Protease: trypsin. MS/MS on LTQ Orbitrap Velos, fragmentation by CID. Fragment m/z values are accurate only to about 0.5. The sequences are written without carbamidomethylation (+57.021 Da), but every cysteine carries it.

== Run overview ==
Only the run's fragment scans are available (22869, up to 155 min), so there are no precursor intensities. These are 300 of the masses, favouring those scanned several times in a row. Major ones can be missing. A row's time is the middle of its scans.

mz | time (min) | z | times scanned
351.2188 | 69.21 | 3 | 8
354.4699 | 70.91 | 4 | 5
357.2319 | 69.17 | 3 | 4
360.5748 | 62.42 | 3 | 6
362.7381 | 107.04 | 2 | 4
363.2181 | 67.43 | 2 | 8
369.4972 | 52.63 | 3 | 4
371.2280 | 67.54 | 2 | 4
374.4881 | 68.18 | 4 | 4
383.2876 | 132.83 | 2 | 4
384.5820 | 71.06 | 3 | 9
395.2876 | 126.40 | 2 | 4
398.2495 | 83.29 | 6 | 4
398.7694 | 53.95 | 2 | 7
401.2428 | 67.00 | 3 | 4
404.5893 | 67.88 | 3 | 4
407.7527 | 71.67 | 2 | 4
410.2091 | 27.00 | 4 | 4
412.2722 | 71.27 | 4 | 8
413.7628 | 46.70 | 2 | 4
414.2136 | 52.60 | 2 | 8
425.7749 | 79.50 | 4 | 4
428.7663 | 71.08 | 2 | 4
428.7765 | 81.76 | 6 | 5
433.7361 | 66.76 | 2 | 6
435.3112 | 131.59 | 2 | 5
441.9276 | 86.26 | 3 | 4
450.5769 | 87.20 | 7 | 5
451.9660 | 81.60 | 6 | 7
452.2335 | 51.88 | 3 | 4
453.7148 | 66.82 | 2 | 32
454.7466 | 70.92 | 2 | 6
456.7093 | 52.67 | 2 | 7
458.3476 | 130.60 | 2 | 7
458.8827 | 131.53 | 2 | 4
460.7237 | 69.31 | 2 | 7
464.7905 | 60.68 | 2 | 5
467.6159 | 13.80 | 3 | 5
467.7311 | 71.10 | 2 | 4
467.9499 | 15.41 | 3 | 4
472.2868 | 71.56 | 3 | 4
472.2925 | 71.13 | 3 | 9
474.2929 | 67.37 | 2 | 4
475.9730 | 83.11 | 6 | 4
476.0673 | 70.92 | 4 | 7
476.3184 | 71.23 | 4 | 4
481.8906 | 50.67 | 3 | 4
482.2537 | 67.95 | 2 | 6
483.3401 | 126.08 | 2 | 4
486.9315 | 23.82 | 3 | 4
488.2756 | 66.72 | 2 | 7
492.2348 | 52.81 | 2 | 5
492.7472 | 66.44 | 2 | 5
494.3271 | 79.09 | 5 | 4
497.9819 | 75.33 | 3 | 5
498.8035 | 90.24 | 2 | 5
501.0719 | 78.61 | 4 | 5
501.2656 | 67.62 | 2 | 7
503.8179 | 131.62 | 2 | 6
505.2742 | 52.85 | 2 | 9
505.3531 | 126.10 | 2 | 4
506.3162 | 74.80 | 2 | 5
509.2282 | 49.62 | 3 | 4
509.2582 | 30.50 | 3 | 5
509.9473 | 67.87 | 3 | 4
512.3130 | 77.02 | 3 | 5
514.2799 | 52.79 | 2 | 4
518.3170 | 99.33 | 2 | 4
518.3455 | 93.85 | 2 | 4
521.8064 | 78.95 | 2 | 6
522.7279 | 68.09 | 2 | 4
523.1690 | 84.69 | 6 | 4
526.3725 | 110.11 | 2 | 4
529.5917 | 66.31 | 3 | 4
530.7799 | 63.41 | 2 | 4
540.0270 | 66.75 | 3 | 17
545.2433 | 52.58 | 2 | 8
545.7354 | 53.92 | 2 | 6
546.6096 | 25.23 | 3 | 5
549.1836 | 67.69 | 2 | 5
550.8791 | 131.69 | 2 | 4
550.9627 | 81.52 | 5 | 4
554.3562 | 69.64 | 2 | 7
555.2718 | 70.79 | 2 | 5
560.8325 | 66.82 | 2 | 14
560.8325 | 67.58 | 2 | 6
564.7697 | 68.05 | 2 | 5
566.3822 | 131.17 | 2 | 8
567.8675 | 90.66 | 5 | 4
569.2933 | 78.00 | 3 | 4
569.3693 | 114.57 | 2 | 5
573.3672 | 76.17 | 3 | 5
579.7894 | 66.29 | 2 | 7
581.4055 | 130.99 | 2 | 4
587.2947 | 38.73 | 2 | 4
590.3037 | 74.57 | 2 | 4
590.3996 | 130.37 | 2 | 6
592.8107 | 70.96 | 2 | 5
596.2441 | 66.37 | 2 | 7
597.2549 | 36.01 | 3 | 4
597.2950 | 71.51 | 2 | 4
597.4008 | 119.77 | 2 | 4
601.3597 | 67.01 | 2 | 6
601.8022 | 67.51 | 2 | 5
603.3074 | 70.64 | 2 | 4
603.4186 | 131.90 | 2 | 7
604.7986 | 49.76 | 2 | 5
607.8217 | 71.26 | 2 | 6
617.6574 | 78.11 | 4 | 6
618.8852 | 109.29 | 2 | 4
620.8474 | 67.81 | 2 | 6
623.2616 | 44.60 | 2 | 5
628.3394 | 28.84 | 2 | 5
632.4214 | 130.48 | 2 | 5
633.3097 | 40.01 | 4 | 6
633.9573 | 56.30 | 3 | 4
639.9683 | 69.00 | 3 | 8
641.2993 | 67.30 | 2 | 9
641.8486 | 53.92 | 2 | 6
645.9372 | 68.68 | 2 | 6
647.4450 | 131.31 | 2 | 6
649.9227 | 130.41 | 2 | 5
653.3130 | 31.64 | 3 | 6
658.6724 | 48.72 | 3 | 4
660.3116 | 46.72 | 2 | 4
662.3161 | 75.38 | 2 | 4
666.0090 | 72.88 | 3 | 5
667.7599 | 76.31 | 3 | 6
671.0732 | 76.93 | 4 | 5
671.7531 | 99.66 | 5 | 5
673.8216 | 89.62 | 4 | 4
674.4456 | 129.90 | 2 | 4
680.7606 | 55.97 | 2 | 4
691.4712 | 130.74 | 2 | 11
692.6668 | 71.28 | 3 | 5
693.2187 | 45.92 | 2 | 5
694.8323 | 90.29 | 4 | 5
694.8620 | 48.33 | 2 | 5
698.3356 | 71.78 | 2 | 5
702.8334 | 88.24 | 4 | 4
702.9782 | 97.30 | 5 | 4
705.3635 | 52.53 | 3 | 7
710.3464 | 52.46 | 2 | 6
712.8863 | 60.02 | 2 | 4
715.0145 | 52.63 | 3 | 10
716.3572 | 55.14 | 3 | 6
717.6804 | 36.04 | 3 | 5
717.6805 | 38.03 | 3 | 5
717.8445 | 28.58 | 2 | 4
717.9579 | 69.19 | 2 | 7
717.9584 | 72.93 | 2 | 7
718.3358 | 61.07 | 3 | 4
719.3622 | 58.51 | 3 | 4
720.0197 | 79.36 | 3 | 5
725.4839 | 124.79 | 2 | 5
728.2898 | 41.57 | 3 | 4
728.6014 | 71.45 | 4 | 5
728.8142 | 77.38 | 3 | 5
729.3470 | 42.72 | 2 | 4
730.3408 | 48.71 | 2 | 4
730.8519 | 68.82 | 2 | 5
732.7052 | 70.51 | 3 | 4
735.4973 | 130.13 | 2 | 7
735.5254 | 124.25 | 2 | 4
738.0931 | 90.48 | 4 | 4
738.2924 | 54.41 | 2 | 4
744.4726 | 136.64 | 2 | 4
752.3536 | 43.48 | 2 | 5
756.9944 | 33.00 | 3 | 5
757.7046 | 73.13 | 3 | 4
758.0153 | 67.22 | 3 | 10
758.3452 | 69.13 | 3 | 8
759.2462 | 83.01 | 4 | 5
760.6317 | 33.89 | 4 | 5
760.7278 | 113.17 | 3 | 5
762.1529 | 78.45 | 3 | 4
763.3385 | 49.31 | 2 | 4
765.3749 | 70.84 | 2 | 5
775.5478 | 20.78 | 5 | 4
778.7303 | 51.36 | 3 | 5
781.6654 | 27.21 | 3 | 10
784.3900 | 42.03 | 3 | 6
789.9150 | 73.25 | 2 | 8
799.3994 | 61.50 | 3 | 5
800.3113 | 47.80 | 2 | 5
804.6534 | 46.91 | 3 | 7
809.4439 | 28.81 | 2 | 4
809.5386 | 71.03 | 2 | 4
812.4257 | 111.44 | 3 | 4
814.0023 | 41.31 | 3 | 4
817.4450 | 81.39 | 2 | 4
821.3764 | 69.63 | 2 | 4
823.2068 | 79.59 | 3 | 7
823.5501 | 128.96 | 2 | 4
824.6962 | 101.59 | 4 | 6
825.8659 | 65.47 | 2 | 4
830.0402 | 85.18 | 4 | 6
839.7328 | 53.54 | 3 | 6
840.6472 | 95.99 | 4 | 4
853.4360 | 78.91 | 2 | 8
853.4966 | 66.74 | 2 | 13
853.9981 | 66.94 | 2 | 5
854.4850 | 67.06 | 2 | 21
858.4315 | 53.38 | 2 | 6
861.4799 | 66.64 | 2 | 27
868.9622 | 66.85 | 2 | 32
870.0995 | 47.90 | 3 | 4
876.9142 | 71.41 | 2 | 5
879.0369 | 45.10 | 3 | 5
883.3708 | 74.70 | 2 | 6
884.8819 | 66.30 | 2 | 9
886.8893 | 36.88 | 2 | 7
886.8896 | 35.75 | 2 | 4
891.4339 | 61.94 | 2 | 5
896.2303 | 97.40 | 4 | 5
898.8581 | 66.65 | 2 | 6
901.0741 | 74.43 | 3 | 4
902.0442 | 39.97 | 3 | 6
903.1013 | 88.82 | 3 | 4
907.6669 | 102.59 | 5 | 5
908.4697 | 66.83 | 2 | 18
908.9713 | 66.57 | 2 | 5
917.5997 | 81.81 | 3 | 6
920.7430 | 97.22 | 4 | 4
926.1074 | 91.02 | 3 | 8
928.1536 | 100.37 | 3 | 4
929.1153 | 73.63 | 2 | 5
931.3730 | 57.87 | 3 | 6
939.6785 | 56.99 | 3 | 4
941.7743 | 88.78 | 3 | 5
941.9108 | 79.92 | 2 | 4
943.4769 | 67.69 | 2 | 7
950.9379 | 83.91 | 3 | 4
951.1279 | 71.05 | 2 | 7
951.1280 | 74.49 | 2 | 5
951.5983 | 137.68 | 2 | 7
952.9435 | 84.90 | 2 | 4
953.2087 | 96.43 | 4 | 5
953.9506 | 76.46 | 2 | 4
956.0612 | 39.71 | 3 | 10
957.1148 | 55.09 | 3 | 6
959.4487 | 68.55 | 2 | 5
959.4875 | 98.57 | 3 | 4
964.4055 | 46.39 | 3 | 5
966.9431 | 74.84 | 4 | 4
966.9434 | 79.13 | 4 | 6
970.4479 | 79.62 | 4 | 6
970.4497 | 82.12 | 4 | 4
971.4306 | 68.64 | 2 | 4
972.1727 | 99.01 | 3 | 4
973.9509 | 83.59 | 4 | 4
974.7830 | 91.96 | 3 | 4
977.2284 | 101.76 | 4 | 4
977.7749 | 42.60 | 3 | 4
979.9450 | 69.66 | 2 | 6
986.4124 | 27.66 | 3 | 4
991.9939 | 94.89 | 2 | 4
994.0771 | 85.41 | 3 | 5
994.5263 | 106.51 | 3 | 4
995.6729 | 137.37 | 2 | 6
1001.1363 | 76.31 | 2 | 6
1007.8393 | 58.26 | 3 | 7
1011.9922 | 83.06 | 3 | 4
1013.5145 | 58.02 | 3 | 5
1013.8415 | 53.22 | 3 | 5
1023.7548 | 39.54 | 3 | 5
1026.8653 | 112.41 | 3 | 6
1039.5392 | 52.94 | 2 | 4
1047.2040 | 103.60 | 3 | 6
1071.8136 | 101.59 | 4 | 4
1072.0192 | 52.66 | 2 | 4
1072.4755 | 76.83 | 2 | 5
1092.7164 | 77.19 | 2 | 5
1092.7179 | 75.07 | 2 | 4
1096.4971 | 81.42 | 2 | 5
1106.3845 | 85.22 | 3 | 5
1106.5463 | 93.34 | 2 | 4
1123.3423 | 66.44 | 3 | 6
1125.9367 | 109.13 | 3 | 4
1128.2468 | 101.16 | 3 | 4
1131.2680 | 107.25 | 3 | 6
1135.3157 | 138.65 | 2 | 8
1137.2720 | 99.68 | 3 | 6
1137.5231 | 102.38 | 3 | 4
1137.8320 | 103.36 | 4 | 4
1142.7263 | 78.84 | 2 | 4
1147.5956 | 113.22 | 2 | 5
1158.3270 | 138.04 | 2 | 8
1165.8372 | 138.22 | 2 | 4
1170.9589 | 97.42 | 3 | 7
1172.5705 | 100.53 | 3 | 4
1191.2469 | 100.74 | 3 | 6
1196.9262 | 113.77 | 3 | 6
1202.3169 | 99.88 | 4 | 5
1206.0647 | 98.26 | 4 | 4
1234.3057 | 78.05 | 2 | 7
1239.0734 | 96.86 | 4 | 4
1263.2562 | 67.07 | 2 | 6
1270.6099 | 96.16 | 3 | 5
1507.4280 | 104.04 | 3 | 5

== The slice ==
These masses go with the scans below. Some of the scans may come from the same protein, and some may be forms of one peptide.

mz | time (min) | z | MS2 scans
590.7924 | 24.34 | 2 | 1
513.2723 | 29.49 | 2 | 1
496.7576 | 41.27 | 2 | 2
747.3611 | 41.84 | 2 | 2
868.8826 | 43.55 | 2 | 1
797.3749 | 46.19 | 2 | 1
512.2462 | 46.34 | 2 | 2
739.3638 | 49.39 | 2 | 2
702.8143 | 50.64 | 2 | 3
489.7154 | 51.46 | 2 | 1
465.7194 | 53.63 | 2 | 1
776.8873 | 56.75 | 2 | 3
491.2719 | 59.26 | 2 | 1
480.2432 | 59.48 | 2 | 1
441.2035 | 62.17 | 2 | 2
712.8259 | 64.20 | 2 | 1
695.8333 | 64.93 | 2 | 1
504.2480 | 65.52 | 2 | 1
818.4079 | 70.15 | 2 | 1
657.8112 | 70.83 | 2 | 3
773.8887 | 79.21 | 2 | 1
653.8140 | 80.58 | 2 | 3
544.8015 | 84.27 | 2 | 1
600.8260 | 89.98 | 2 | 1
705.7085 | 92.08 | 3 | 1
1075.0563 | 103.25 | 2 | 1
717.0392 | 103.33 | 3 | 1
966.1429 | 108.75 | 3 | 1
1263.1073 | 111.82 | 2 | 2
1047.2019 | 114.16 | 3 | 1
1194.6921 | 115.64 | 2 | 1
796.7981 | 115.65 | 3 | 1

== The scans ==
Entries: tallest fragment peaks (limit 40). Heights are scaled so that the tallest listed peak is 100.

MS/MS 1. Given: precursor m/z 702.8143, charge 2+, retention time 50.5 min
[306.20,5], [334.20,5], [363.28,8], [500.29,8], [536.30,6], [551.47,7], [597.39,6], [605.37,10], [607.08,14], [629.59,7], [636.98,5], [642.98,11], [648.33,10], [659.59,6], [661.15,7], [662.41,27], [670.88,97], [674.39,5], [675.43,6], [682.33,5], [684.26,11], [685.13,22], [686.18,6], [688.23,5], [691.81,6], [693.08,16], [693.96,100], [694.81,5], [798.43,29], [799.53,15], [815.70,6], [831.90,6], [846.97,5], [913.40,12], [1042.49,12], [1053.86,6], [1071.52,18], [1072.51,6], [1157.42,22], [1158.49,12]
Interpretation: M(+15.99)WGTDGQLHDTK
Assignment confidence: 98%
Peaks accounted for:
| m/z | ion |
|---|---|
| 693.96 | precursor-H2O^2 |
| 798.43 | y7 |
| 1157.42 | b10 |
| 1071.52 | y10 |
| 799.53 | y7 isotope |
| 607.08 | b5 |
| 913.40 | y8 |
| 1042.49 | b9 |
| 1158.49 | b10 isotope |
| 500.29 | y4 |
| 1072.51 | y10 isotope |
| 536.30 | y10^2 |
| 334.20 | b2 |
| 306.20 | a2 |

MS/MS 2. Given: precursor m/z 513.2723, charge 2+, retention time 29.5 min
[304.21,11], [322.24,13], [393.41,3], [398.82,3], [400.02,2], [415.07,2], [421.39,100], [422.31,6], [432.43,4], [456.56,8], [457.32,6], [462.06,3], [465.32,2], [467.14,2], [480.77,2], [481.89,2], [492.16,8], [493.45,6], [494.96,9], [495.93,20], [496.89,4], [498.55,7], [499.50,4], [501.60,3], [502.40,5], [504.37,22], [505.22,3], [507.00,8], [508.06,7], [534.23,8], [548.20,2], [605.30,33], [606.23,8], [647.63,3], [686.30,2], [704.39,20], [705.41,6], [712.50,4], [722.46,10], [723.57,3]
Interpretation: LAHVATEER
Assignment confidence: 99%
Peaks accounted for:
| m/z | ion |
|---|---|
| 421.39 | y7^2 or b4 |
| 605.30 | y5 |
| 504.37 | precursor-H2O^2 |
| 704.39 | y6 |
| 322.24 | b3 |
| 304.21 | y2 or b3-H2O |
| 722.46 | b7 |
| 534.23 | y4 |
| 606.23 | y5 isotope |
| 705.41 | y6 isotope |
| 723.57 | b7 isotope |
| 686.30 | y6-H2O |

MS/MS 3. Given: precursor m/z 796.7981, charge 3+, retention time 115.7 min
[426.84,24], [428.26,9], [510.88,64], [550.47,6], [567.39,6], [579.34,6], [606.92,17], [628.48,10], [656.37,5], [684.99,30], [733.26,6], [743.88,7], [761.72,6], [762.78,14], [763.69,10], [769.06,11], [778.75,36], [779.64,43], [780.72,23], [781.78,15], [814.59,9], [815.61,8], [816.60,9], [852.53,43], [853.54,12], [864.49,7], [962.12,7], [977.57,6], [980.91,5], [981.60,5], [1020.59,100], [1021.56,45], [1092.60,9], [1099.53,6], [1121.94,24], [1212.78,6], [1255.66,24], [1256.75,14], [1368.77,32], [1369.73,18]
Interpretation: GVPLVLDAVIDYLPAPVDIPAIK
Assignment confidence: 90%
Peaks accounted for:
| m/z | ion |
|---|---|
| 1020.59 | y10 |
| 510.88 | y10^2 |
| 1021.56 | y10 isotope |
| 852.53 | y8 |
| 1368.77 | b13 |
| 684.99 | b13^2 |
| 1121.94 | b22^2 |
| 426.84 | y8^2 |
| 1255.66 | b12 |
| 1369.73 | b13 isotope |
| 1256.75 | b12 isotope |
| 762.78 | y14^2 |
| 853.54 | y8 isotope |
| 769.06 | b15^2 |
| 628.48 | b12^2 |
| 1092.60 | b11 |
| 428.26 | y4 |
| 962.12 | y18^2 |
| 864.49 | b9 |
| 977.57 | b10 |
| 733.26 | b14^2 |
| 579.34 | b6 |
| 567.39 | y11^2 |
| 656.37 | y6 |
| 980.91 | b19^2 |

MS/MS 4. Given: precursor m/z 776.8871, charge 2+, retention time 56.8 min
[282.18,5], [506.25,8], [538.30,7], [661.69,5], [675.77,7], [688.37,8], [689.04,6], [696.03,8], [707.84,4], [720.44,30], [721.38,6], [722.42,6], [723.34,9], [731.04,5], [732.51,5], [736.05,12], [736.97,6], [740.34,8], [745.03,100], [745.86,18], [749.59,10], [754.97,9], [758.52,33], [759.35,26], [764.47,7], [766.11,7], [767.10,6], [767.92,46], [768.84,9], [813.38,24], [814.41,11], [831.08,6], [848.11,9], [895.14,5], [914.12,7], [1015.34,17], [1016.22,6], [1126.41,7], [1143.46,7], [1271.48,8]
Interpretation: LPAGAQTTPM(+15.99)TYTGK
Assignment confidence: 90%
Peaks accounted for:
| m/z | ion |
|---|---|
| 767.92 | precursor-H2O^2 |
| 720.44 | y14^2 |
| 813.38 | y7 |
| 1015.34 | y9 |
| 814.41 | y7 isotope |
| 723.34 | b8-NH3 |
| 740.34 | b8 |
| 1271.48 | y12 |
| 1143.46 | y10 |
| 538.30 | b6 |
| 1126.41 | y10-NH3 |
| 1016.22 | y9 isotope |
| 722.42 | b8-H2O |
| 282.18 | b3 |

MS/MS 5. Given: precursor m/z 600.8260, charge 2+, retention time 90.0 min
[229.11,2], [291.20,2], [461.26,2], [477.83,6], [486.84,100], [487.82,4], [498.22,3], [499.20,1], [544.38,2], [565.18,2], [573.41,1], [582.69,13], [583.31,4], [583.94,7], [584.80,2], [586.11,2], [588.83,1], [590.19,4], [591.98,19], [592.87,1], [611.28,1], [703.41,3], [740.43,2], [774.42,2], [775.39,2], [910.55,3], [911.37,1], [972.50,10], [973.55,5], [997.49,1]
Interpretation: LDPTALEGLSGK
Assignment confidence: 99%
Peaks accounted for:
| m/z | ion |
|---|---|
| 486.84 | y10^2 |
| 591.98 | precursor-H2O^2 |
| 972.50 | y10 |
| 477.83 | y10-H2O^2 |
| 973.55 | y10 isotope |
| 583.31 | a6 |
| 590.19 | y6 |
| 498.22 | b5 |
| 703.41 | y7 |
| 910.55 | b9 |
| 291.20 | y3 |
| 229.11 | b2 |
| 461.26 | y5 |
| 611.28 | b6 |
| 997.49 | b10 |
| 911.37 | b9 isotope |
| 499.20 | b5 isotope |

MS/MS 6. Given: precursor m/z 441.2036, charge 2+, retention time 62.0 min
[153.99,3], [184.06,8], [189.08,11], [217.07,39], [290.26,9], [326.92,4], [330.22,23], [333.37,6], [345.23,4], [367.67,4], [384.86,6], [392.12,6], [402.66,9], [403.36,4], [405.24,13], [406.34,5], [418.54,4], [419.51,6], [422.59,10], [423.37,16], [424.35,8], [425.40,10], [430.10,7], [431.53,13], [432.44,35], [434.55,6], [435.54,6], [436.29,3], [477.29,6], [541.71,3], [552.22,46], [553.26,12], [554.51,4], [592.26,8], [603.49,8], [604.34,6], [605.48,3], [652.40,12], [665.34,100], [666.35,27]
Interpretation: SELFDDR
Assignment confidence: 95%
Peaks accounted for:
| m/z | ion |
|---|---|
| 665.34 | y5 |
| 552.22 | y4 |
| 217.07 | b2 |
| 432.44 | precursor-H2O^2 |
| 666.35 | y5 isotope |
| 330.22 | b3 |
| 405.24 | y3 |
| 553.26 | y4 isotope |
| 189.08 | a2 |
| 290.26 | y2 |
| 592.26 | b5 |
| 477.29 | b4 |
| 333.37 | y5^2 |
| 406.34 | y3 isotope |

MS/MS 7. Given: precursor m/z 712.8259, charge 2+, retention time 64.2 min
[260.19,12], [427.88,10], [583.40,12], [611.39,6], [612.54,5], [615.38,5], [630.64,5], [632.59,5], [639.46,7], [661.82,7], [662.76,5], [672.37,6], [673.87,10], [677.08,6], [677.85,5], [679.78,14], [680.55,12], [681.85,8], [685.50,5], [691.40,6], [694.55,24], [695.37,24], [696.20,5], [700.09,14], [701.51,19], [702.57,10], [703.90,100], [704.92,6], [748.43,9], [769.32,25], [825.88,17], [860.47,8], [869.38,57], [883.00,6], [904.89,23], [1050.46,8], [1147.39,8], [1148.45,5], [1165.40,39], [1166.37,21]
Interpretation: (-17.03)-QTSFDDHHVDIK
Assignment confidence: 90%
Peaks accounted for:
| m/z | ion |
|---|---|
| 703.90 | precursor-H2O^2 |
| 1165.40 | b10 |
| 1166.37 | b10 isotope |
| 260.19 | y2 |
| 583.40 | b10^2 |
| 748.43 | y6 |
| 1050.46 | b9 |
| 1147.39 | b10-H2O |
| 611.39 | y5 |
| 677.08 | b6 |

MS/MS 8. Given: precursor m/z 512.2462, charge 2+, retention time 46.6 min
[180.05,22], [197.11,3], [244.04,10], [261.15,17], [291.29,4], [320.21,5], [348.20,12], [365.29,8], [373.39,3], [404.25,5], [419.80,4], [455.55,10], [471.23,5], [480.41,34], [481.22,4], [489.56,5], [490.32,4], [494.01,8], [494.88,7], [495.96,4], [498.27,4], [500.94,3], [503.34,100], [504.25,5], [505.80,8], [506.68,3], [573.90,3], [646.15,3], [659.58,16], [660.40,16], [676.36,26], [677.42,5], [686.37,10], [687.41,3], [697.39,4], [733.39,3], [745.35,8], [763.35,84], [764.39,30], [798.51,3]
Interpretation: IM(+15.99)SPVDAM(+15.99)K
Assignment confidence: 99%
Peaks accounted for:
| m/z | ion |
|---|---|
| 503.34 | precursor-H2O^2 |
| 763.35 | y7 |
| 480.41 | y4 |
| 764.39 | y7 isotope |
| 676.36 | y6 |
| 261.15 | b2 |
| 348.20 | b3 |
| 745.35 | y7-H2O |
| 365.29 | y3 |
| 320.21 | a3 |
| 677.42 | y6 isotope |
| 481.22 | y4 isotope |

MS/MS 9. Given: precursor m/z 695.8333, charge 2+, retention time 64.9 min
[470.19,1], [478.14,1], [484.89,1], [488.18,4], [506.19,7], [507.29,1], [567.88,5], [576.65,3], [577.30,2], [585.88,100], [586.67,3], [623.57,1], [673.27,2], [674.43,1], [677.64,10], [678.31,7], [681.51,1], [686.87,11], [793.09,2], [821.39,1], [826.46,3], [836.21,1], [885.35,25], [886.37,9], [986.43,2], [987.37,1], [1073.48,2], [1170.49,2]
Interpretation: GYPSTPDAANIER
Assignment confidence: 90%
Peaks accounted for:
| m/z | ion |
|---|---|
| 585.88 | y11^2 |
| 885.35 | y8 |
| 686.87 | precursor-H2O^2 |
| 886.37 | y8 isotope |
| 506.19 | b5 |
| 488.18 | b5-H2O |
| 576.65 | y11-H2O^2 |
| 673.27 | y6 |
| 507.29 | b5 isotope |

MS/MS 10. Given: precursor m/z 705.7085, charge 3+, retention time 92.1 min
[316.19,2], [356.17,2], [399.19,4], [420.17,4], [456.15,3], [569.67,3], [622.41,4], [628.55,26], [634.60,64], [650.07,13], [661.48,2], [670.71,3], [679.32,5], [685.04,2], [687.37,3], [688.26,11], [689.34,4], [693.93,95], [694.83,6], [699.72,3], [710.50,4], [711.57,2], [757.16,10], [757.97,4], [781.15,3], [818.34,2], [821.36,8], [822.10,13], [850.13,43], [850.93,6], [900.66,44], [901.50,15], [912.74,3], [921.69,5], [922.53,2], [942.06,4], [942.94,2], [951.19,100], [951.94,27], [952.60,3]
Interpretation: DVTTGETLCNADKPIILVR
Assignment confidence: 99%
Peaks accounted for:
| m/z | ion |
|---|---|
| 951.19 | y17^2 |
| 634.60 | y17^3 |
| 900.66 | y16^2 |
| 850.13 | y15^2 |
| 628.55 | y17-H2O^3 |
| 650.07 | y11^2 |
| 757.16 | y13^2 |
| 921.69 | b17^2 |
| 399.19 | b4-H2O |
| 710.50 | y6 |
| 456.15 | b5-H2O |
| 316.19 | b3 |
| 711.57 | y6 isotope |

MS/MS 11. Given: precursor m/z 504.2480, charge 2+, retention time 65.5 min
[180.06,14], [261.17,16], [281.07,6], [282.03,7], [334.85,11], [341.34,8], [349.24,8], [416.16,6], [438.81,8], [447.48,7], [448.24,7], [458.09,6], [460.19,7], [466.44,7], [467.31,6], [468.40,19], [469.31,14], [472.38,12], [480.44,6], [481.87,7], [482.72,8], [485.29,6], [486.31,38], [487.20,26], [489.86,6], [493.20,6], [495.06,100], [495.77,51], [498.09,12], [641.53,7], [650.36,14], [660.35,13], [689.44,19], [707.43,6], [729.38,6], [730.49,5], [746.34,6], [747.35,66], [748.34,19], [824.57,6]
Against scan 8, the neutral mass is about 16.00 Da lighter. Recurring here: scan 8's b2. Moved by the same mass: that scan's y3 to 349.24, y6 to 660.35, y7 to 747.35.
Interpretation: IM(+15.99)SPVDAMK
Assignment confidence: 99%
Peaks accounted for:
| m/z | ion |
|---|---|
| 495.06 | precursor-H2O^2 |
| 747.35 | y7 |
| 748.34 | y7 isotope |
| 261.17 | b2 |
| 660.35 | y6 |
| 349.24 | y3 |
| 729.38 | y7-H2O |

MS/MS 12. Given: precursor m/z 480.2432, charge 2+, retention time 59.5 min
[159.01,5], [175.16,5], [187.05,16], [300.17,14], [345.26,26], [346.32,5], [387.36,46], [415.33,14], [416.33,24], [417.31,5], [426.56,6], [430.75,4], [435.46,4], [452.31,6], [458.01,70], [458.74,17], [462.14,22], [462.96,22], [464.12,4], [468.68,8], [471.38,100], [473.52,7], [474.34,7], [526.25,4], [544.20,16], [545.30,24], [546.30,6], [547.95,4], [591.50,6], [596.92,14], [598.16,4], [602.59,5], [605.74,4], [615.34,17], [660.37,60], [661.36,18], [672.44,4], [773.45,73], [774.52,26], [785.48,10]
Interpretation: GELDEAGLR
Assignment confidence: 99%
Peaks accounted for:
| m/z | ion |
|---|---|
| 471.38 | precursor-H2O^2 |
| 773.45 | y7 |
| 660.37 | y6 |
| 387.36 | y7^2 |
| 774.52 | y7 isotope |
| 345.26 | y3 |
| 545.30 | y5 |
| 416.33 | y4 |
| 661.36 | y6 isotope |
| 615.34 | b6 |
| 187.05 | b2 |
| 544.20 | b5 |
| 415.33 | b4 |
| 300.17 | b3 |
| 785.48 | b8 |
| 546.30 | y5 isotope |
| 417.31 | y4 isotope |
| 175.16 | y1 |
| 159.01 | a2 |
| 672.44 | b7 |
| 526.25 | b5-H2O |

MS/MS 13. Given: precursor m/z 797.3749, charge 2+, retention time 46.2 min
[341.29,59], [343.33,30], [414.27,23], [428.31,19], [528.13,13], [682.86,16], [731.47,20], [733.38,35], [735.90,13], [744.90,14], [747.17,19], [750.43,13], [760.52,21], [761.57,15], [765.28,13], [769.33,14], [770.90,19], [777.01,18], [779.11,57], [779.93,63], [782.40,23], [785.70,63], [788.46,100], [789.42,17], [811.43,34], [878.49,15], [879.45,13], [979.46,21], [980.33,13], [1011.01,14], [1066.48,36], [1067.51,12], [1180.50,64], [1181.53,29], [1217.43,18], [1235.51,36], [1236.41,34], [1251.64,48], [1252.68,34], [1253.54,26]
Interpretation: NDLANSTM(+15.99)TTTSPPK
Assignment confidence: 99%
Peaks accounted for:
| m/z | ion |
|---|---|
| 788.46 | precursor-H2O^2 |
| 1180.50 | y11 |
| 341.29 | y3 |
| 1251.64 | y12 |
| 1066.48 | y10 |
| 1235.51 | b12-H2O |
| 1252.68 | y12 isotope |
| 1236.41 | b12-H2O isotope |
| 343.33 | b3 |
| 1181.53 | y11 isotope |
| 414.27 | b4 |
| 979.46 | y9 |
| 731.47 | y7 |
| 428.31 | y4 |
| 682.86 | y13^2 |
| 878.49 | y8 |
| 980.33 | y9 isotope |
| 1067.51 | y10 isotope |

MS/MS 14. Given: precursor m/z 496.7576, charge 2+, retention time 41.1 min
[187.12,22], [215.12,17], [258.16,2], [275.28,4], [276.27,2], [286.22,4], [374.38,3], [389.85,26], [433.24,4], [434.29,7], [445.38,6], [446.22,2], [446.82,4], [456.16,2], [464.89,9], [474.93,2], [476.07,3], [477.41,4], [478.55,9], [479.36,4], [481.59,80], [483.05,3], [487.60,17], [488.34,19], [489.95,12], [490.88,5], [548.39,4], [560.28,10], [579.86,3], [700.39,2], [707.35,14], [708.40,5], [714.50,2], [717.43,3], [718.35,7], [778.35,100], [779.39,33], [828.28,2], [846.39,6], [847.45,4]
Interpretation: TLAM(+15.99)DAVQK
Assignment confidence: 99%
Peaks accounted for:
| m/z | ion |
|---|---|
| 778.35 | y7 |
| 779.39 | y7 isotope |
| 389.85 | y7^2 |
| 187.12 | a2 |
| 215.12 | b2 |
| 487.60 | precursor-H2O^2 |
| 707.35 | y6 |
| 560.28 | y5 |
| 718.35 | b7 |
| 445.38 | y4 |
| 846.39 | b8 |
| 708.40 | y6 isotope |
| 286.22 | b3 |
| 548.39 | b5 |
| 275.28 | y2 |
| 847.45 | b8 isotope |
| 433.24 | b4 |
| 374.38 | y3 |
| 700.39 | b7-H2O |

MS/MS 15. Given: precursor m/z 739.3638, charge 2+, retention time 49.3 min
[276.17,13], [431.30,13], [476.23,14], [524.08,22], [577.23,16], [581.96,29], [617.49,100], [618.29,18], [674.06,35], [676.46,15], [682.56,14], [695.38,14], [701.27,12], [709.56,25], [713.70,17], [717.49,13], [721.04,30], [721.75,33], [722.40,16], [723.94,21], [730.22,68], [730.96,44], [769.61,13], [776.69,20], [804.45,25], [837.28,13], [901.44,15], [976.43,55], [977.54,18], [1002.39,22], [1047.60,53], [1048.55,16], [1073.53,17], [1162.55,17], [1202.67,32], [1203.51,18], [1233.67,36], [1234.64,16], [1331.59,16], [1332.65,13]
Interpretation: none found

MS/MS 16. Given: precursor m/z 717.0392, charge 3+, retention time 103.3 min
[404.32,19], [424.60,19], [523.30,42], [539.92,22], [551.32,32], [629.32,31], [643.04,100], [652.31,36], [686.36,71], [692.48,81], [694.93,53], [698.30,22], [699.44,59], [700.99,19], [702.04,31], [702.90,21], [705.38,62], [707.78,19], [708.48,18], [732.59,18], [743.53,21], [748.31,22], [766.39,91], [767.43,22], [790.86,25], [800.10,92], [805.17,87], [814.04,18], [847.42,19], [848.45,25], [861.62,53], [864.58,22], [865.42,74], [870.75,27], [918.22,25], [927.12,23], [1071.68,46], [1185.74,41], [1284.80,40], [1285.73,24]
Interpretation: GPAALLYGGSAIGGVVNTFDNR
Assignment confidence: 99%
Peaks accounted for:
| m/z | ion |
|---|---|
| 643.04 | b15^2 |
| 800.10 | b18^2 |
| 766.39 | y6 |
| 692.48 | b16^2 |
| 865.42 | y7 |
| 686.36 | b7 |
| 1071.68 | b12 |
| 523.30 | b6 |
| 1185.74 | b14 |
| 1284.80 | b15 |
| 652.31 | y5 |
| 551.32 | y4 |
| 870.75 | y17^2 |
| 848.45 | y7-NH3 |
| 918.22 | y18-H2O^2 |
| 790.86 | b18-H2O^2 |
| 1285.73 | b15 isotope |
| 927.12 | y18^2 |
| 748.31 | y6-H2O |
| 864.58 | b19-H2O^2 |
| 767.43 | y6 isotope |
| 539.92 | y10^2 |
| 743.53 | b8 |
| 404.32 | y3 |
| 847.42 | y7-H2O |
| 814.04 | y16^2 |
| 732.59 | y15^2 |

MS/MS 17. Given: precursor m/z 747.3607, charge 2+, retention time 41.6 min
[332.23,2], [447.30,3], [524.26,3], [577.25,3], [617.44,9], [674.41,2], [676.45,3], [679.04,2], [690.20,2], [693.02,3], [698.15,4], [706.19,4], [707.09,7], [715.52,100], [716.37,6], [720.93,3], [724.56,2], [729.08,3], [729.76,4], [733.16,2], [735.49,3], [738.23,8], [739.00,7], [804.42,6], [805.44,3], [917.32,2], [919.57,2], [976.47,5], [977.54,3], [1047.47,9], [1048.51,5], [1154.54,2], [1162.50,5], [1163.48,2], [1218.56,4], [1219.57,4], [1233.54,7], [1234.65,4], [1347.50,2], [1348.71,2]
Interpretation: no confident match

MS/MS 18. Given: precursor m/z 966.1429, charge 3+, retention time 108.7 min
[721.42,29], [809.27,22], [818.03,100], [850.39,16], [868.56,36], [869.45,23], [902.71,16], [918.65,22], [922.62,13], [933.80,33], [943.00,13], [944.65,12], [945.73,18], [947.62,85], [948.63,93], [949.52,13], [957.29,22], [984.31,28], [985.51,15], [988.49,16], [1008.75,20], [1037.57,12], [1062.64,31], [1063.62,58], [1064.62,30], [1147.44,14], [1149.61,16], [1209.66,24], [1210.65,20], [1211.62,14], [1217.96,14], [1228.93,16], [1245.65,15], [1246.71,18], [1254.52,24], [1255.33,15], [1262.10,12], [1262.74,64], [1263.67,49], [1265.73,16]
Interpretation: VLFDFVNNEAIPGTGITADQFWAGADK
Assignment confidence: 90%
Peaks accounted for:
| m/z | ion |
|---|---|
| 818.03 | y16^2 |
| 1262.74 | b11 |
| 1263.67 | b11 isotope |
| 721.42 | b6 |
| 1254.52 | b23^2 |
| 1209.66 | y11 |
| 1210.65 | y11 isotope |
| 1149.61 | b10 |
| 922.62 | y8 |
| 1037.57 | y9 |

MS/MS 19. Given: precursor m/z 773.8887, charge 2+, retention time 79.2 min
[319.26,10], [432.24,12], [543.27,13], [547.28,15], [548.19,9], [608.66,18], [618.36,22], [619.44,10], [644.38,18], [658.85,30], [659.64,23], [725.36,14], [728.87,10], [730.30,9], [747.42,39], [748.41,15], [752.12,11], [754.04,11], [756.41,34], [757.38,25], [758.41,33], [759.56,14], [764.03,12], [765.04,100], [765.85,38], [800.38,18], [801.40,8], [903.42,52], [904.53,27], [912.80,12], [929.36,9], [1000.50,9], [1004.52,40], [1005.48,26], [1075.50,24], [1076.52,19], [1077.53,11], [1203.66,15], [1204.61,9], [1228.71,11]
Interpretation: SE(+14.02)LQATGVEADISGR
Assignment confidence: 85%
Peaks accounted for:
| m/z | ion |
|---|---|
| 765.04 | precursor-H2O^2 |
| 903.42 | y9 |
| 1004.52 | y10 |
| 747.42 | y7 |
| 658.85 | y13^2 |
| 904.53 | y9 isotope |
| 1005.48 | y10 isotope |
| 1075.50 | y11 |
| 618.36 | y6 |
| 1076.52 | y11 isotope |
| 800.38 | b8 |
| 644.38 | b6 |
| 748.41 | y7 isotope |
| 547.28 | y5 |
| 1203.66 | y12 |
| 543.27 | b5 |
| 432.24 | y4 |
| 1228.71 | b12 |
| 619.44 | y6 isotope |
| 319.26 | y3 |
| 1000.50 | b10 |
| 929.36 | b9 |
| 1204.61 | y12 isotope |
| 730.30 | y7-NH3 or y14^2 |
| 801.40 | b8 isotope |

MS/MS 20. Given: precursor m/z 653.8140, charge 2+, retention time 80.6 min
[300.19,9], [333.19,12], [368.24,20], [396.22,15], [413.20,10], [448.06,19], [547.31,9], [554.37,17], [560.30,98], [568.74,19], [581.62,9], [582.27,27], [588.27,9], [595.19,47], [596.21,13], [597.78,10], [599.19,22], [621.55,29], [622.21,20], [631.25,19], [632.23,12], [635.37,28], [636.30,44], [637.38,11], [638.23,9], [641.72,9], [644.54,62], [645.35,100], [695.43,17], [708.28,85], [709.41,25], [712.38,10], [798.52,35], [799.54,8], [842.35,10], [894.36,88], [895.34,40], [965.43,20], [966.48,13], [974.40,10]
Interpretation: IGGNAWLM(+15.99)DSAR
Assignment confidence: 99%
Peaks accounted for:
| m/z | ion |
|---|---|
| 894.36 | y7 |
| 708.28 | y6 |
| 644.54 | precursor-H2O^2 |
| 595.19 | y5 |
| 895.34 | y7 isotope |
| 582.27 | b6-NH3 |
| 709.41 | y6 isotope |
| 599.19 | b6 |
| 965.43 | y8 |
| 448.06 | y4 or y7^2 |
| 568.74 | y10^2 |
| 396.22 | b5-NH3 |
| 596.21 | y5 isotope |
| 966.48 | y8 isotope |
| 333.19 | y3 |
| 974.40 | b9 |
| 712.38 | b7 |
| 413.20 | b5 |
| 842.35 | b8-NH3 |

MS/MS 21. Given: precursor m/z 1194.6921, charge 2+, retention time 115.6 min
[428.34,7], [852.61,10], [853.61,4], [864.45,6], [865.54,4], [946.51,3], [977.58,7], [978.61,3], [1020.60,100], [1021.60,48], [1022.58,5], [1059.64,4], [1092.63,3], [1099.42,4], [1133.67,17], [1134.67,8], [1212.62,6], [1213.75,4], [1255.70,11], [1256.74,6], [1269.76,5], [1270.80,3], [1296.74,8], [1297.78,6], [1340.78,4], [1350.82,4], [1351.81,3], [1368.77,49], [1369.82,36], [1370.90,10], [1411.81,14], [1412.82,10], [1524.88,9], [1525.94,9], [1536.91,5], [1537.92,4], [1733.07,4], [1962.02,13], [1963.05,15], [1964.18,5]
The same neutral mass as scan 3, at another charge and at about the same time. Recurring here: scan 3's b9, b10, b11, b12, b13, y4, y8 and y10.
Interpretation: GVPLVLDAVIDYLPAPVDIPAIK
Assignment confidence: 90%
Peaks accounted for:
| m/z | ion |
|---|---|
| 1020.60 | y10 |
| 1368.77 | b13 |
| 1021.60 | y10 isotope |
| 1369.82 | b13 isotope |
| 1133.67 | y11 |
| 1411.81 | y13 |
| 1255.70 | b12 |
| 1412.82 | y13 isotope |
| 852.61 | y8 |
| 1524.88 | y14 |
| 1525.94 | y14 isotope |
| 1296.74 | y12 |
| 1134.67 | y11 isotope |
| 977.58 | b10 |
| 428.34 | y4 |
| 1297.78 | y12 isotope |
| 1256.74 | b12 isotope |
| 864.45 | b9 |
| 1536.91 | b15 |
| 1340.78 | a13 |
| 1537.92 | b15 isotope |
| 1350.82 | b13-H2O |
| 865.54 | b9 isotope |
| 1733.07 | b17 |
| 853.61 | y8 isotope |
| 1092.63 | b11 |
| 1351.81 | b13-H2O isotope |
| 978.61 | b10 isotope |

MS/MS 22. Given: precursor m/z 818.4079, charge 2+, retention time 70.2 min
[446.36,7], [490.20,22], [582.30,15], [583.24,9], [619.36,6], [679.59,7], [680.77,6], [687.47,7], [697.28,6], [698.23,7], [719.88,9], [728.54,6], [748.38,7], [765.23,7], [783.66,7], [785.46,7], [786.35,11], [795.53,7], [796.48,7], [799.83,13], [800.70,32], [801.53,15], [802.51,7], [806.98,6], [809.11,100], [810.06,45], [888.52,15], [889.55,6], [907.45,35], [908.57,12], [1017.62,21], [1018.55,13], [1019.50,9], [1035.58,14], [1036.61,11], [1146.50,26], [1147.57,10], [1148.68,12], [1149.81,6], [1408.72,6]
Interpretation: ARFDEESNLQLASR
Assignment confidence: 99%
Peaks accounted for:
| m/z | ion |
|---|---|
| 809.11 | precursor-H2O^2 |
| 1146.50 | y10 |
| 490.20 | b4 |
| 1017.62 | y9 |
| 888.52 | y8 |
| 801.53 | y7 |
| 1018.55 | y9 isotope |
| 1147.57 | y10 isotope |
| 687.47 | y6 |
| 748.38 | b6 |
| 802.51 | y7 isotope |
| 446.36 | y4 |
| 619.36 | b5 |
| 889.55 | y8 isotope |
| 1408.72 | y12 |

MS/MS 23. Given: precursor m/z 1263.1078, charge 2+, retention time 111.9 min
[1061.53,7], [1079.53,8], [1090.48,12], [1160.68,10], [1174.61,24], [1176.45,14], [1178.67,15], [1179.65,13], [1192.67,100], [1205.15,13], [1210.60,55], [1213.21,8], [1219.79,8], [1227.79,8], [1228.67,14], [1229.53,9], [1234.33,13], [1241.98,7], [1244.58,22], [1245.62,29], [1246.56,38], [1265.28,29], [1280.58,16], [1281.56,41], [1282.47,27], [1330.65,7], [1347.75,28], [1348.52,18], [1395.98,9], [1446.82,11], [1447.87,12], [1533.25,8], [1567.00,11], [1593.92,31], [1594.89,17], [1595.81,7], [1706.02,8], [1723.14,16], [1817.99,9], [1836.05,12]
Interpretation: FTLEQALEFIQDDELCEVTPK
Assignment confidence: 90%
Peaks accounted for:
| m/z | ion |
|---|---|
| 1192.67 | b10 |
| 1593.92 | y13 |
| 1174.61 | b10-H2O |
| 1594.89 | y13 isotope |
| 1723.14 | y14 |
| 1836.05 | y15 |
| 1447.87 | y12 isotope |
| 1090.48 | y9 |
| 1446.82 | y12 |
| 1817.99 | y15-H2O |
| 1079.53 | b9 |
| 1061.53 | b9-H2O |

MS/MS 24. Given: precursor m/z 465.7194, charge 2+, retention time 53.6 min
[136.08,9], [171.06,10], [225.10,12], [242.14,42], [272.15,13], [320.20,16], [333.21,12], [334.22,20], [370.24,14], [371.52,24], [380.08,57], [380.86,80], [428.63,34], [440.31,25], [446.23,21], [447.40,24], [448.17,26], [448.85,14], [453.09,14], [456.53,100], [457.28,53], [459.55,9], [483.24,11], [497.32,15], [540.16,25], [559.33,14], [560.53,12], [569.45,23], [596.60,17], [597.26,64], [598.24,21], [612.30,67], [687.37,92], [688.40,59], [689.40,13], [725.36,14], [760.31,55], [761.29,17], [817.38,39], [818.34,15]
Interpretation: LGYGSYDR
Assignment confidence: 99%
Peaks accounted for:
| m/z | ion |
|---|---|
| 456.53 | precursor-H2O^2 |
| 380.86 | y6^2 |
| 597.26 | y5 |
| 760.31 | y6 |
| 817.38 | y7 |
| 540.16 | y4 |
| 598.24 | y5 isotope |
| 334.22 | b3 |
| 761.29 | y6 isotope |
| 818.34 | y7 isotope |
| 453.09 | y3 |
| 272.15 | y2-H2O |
| 171.06 | b2 |
| 136.08 | immonium Y |

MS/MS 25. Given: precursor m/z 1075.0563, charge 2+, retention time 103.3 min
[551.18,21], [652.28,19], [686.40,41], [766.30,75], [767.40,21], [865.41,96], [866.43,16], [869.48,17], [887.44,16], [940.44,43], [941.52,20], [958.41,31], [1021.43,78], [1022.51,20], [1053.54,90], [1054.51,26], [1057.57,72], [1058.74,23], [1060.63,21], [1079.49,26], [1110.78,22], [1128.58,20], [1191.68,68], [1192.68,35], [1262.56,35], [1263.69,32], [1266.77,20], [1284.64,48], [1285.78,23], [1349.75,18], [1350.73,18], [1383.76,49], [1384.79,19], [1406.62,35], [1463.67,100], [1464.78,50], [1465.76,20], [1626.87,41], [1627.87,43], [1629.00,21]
Same neutral mass as scan 16, in a different charge state and at about the same time. Shared peaks include scan 16's b7, b15, y4, y5, y6 and y7.
Interpretation: GPAALLYGGSAIGGVVNTFDNR
Assignment confidence: 99%
Peaks accounted for:
| m/z | ion |
|---|---|
| 1463.67 | y15 |
| 865.41 | y7 |
| 1053.54 | b12-H2O |
| 1021.43 | y9 |
| 766.30 | y6 |
| 1191.68 | y11 |
| 1464.78 | y15 isotope |
| 1383.76 | b16 |
| 1284.64 | b15 |
| 1627.87 | y16 isotope |
| 940.44 | b11-H2O |
| 686.40 | b7 |
| 1626.87 | y16 |
| 1262.56 | y12 |
| 1406.62 | y14 |
| 1192.68 | y11 isotope |
| 1263.69 | y12 isotope |
| 958.41 | b11 |
| 1054.51 | b12-H2O isotope |
| 1285.78 | b15 isotope |
| 767.40 | y6 isotope |
| 551.18 | y4 |
| 1266.77 | b15-H2O |
| 1022.51 | y9 isotope |
| 1128.58 | b13 |
| 941.52 | b11-H2O isotope |
| 652.28 | y5 |
| 1384.79 | b16 isotope |
| 1350.73 | y13 isotope |
| 1349.75 | y13 |
| 869.48 | b10-H2O |
| 866.43 | y7 isotope |
| 887.44 | b10 |

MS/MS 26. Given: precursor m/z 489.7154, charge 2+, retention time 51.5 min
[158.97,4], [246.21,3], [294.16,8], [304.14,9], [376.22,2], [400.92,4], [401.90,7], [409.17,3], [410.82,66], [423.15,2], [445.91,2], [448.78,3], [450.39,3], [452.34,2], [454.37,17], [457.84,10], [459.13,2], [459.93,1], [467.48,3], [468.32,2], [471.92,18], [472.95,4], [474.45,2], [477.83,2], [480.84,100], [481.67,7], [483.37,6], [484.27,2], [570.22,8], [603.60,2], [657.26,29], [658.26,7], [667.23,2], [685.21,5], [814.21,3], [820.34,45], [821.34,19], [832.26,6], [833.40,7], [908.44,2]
Interpretation: ASYSM(+15.99)EFK
Assignment confidence: 99%
Peaks accounted for:
| m/z | ion |
|---|---|
| 480.84 | precursor-H2O^2 |
| 410.82 | y6^2 |
| 820.34 | y6 |
| 657.26 | y5 |
| 821.34 | y6 isotope |
| 454.37 | y7^2 |
| 304.14 | b3-H2O |
| 570.22 | y4 |
| 658.26 | y5 isotope |
| 832.26 | b7 |
| 685.21 | b6 |
| 158.97 | b2 |
| 814.21 | b7-H2O |
| 409.17 | b4 |
| 423.15 | y3 |
| 667.23 | b6-H2O |

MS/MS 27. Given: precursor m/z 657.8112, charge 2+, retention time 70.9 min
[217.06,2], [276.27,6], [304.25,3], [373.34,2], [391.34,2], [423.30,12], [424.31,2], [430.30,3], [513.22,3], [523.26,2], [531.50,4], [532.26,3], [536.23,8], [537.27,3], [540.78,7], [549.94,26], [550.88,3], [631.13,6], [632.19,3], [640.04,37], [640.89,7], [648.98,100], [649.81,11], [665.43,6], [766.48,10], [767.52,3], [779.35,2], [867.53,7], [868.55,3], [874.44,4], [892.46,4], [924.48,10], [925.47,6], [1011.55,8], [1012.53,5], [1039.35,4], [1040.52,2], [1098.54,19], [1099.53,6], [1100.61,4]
Interpretation: SESSGTTELFTR
Assignment confidence: 99%
Peaks accounted for:
| m/z | ion |
|---|---|
| 648.98 | precursor-H2O^2 |
| 549.94 | y10^2 |
| 1098.54 | y10 |
| 423.30 | y3 |
| 766.48 | y6 |
| 924.48 | y8 |
| 867.53 | y7 |
| 665.43 | y5 |
| 1099.53 | y10 isotope |
| 925.47 | y8 isotope |
| 892.46 | b9 |
| 874.44 | b9-H2O |
| 304.25 | b3 |
| 868.55 | y7 isotope |
| 767.52 | y6 isotope |
| 430.30 | b5-H2O |
| 391.34 | b4 |
| 779.35 | b8 |
| 373.34 | b4-H2O |
| 424.31 | y3 isotope |
| 217.06 | b2 |

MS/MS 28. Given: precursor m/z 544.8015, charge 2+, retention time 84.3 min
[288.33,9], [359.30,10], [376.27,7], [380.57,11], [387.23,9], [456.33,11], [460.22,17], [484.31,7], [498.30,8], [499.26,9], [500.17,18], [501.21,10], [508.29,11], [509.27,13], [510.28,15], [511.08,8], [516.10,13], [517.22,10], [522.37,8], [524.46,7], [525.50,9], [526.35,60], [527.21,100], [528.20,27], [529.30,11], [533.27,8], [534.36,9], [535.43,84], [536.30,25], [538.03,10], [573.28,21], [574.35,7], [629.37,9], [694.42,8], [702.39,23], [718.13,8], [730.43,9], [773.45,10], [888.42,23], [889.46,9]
Interpretation: LSDAELTALR
Assignment confidence: 99%
Peaks accounted for:
| m/z | ion |
|---|---|
| 535.43 | precursor-H2O^2 |
| 888.42 | y8 |
| 702.39 | y6 |
| 573.28 | y5 |
| 460.22 | y4 |
| 516.10 | b5 |
| 773.45 | y7 |
| 359.30 | y3 |
| 629.37 | b6 |
| 889.46 | y8 isotope |
| 387.23 | b4 or y7^2 |
| 730.43 | b7 |
| 574.35 | y5 isotope |

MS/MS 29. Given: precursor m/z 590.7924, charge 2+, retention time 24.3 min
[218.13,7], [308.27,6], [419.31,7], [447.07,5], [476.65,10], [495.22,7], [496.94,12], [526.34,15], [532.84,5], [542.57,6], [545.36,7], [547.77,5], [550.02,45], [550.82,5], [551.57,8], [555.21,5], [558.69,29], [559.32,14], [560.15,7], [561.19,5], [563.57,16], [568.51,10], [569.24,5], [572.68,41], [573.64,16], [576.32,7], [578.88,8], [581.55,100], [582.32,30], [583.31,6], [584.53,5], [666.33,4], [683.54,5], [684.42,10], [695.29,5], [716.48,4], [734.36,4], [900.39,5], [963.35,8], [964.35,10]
Interpretation: EM(+15.99)VAHLHEAK
Assignment confidence: 90%
Peaks accounted for:
| m/z | ion |
|---|---|
| 581.55 | precursor-H2O^2 |
| 526.34 | y9^2 |
| 963.35 | b8 |
| 419.31 | a4 |
| 218.13 | y2 |
| 447.07 | b4 |
| 734.36 | y6 |
| 716.48 | y6-H2O |

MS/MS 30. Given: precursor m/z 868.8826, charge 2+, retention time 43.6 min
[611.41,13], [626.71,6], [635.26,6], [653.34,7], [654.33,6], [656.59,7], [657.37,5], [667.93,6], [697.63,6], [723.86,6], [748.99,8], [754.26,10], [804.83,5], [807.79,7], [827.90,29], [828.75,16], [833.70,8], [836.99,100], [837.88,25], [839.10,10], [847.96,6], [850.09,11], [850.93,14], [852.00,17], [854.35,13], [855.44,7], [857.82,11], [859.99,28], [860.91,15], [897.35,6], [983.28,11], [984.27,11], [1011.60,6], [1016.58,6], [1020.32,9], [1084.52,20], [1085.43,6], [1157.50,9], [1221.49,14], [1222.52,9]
Interpretation: TGDEIHTSM(+15.99)EAGAM(+15.99)VR
Assignment confidence: 90%
Peaks accounted for:
| m/z | ion |
|---|---|
| 859.99 | precursor-H2O^2 |
| 1084.52 | y10 |
| 1221.49 | y11 |
| 611.41 | y11^2 |
| 983.28 | y9 |
| 754.26 | b7 |
| 1222.52 | y11 isotope |
| 653.34 | b6 |
| 1085.43 | y10 isotope |
| 667.93 | y12^2 |
| 635.26 | b6-H2O |

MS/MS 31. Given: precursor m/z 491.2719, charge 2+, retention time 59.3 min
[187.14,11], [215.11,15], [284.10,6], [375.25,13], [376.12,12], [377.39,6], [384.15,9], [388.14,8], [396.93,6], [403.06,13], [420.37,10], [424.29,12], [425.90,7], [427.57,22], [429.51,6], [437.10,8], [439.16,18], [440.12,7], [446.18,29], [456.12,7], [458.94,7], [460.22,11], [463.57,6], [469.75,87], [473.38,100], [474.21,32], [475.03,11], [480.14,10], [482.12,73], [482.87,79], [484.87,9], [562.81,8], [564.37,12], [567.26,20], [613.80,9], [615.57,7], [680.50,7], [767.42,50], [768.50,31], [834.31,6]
Interpretation: LTSLQYTR
Assignment confidence: 98%
Peaks accounted for:
| m/z | ion |
|---|---|
| 482.12 | precursor-H2O^2 |
| 767.42 | y6 |
| 768.50 | y6 isotope |
| 567.26 | y4 |
| 439.16 | y3 |
| 215.11 | b2 |
| 187.14 | a2 |
| 384.15 | y6^2 |
| 680.50 | y5 |
| 440.12 | y3 isotope |

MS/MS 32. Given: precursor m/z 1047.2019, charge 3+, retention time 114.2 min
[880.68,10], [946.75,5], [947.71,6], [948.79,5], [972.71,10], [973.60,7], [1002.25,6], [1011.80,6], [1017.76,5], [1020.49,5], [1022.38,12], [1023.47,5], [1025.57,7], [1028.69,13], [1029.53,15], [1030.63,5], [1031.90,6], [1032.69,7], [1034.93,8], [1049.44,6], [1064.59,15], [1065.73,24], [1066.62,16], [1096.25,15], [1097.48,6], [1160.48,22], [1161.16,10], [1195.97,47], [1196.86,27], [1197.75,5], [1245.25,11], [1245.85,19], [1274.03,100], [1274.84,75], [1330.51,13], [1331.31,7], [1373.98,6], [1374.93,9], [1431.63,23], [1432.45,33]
Interpretation: YIDSIGVAEFVALADKYADLGPLYHPTAK isolated at M+2
Assignment confidence: 90%
Peaks accounted for:
| m/z | ion |
|---|---|
| 1274.03 | y24^2 |
| 1195.97 | y22^2 |
| 1431.63 | y27^2 or b14-H2O |
| 1160.48 | y21^2 |
| 1330.51 | y25^2 |
| 1022.38 | y19^2 |
| 1245.25 | y23^2 |
| 972.71 | y18^2 |
| 880.68 | y16^2 |
| 1373.98 | y26^2 |

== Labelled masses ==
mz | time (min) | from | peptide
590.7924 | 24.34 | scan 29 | EM(+15.99)VAHLHEAK
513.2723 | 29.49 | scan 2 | LAHVATEER
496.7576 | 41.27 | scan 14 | TLAM(+15.99)DAVQK
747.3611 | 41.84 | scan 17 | not assigned
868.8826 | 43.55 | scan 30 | TGDEIHTSM(+15.99)EAGAM(+15.99)VR
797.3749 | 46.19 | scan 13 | NDLANSTM(+15.99)TTTSPPK
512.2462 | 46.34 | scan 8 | IM(+15.99)SPVDAM(+15.99)K
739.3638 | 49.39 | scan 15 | not assigned
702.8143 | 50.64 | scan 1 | M(+15.99)WGTDGQLHDTK
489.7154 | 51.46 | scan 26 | ASYSM(+15.99)EFK
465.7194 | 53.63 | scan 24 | LGYGSYDR
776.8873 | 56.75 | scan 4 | LPAGAQTTPM(+15.99)TYTGK
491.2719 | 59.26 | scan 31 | LTSLQYTR
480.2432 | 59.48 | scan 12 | GELDEAGLR
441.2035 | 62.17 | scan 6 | SELFDDR
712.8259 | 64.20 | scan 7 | (-17.03)-QTSFDDHHVDIK
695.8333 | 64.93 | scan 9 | GYPSTPDAANIER
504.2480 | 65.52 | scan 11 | IM(+15.99)SPVDAMK
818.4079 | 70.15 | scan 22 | ARFDEESNLQLASR
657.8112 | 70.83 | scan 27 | SESSGTTELFTR
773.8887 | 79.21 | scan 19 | SE(+14.02)LQATGVEADISGR
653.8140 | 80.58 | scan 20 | IGGNAWLM(+15.99)DSAR
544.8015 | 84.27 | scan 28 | LSDAELTALR
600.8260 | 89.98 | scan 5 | LDPTALEGLSGK
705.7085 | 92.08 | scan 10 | DVTTGETLCNADKPIILVR
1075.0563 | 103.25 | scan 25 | GPAALLYGGSAIGGVVNTFDNR
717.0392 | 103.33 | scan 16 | GPAALLYGGSAIGGVVNTFDNR
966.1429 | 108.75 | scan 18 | VLFDFVNNEAIPGTGITADQFWAGADK
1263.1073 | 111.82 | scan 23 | FTLEQALEFIQDDELCEVTPK
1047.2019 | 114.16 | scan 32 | YIDSIGVAEFVALADKYADLGPLYHPTAK isolated at M+2
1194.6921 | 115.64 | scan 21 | GVPLVLDAVIDYLPAPVDIPAIK
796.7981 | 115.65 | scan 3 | GVPLVLDAVIDYLPAPVDIPAIK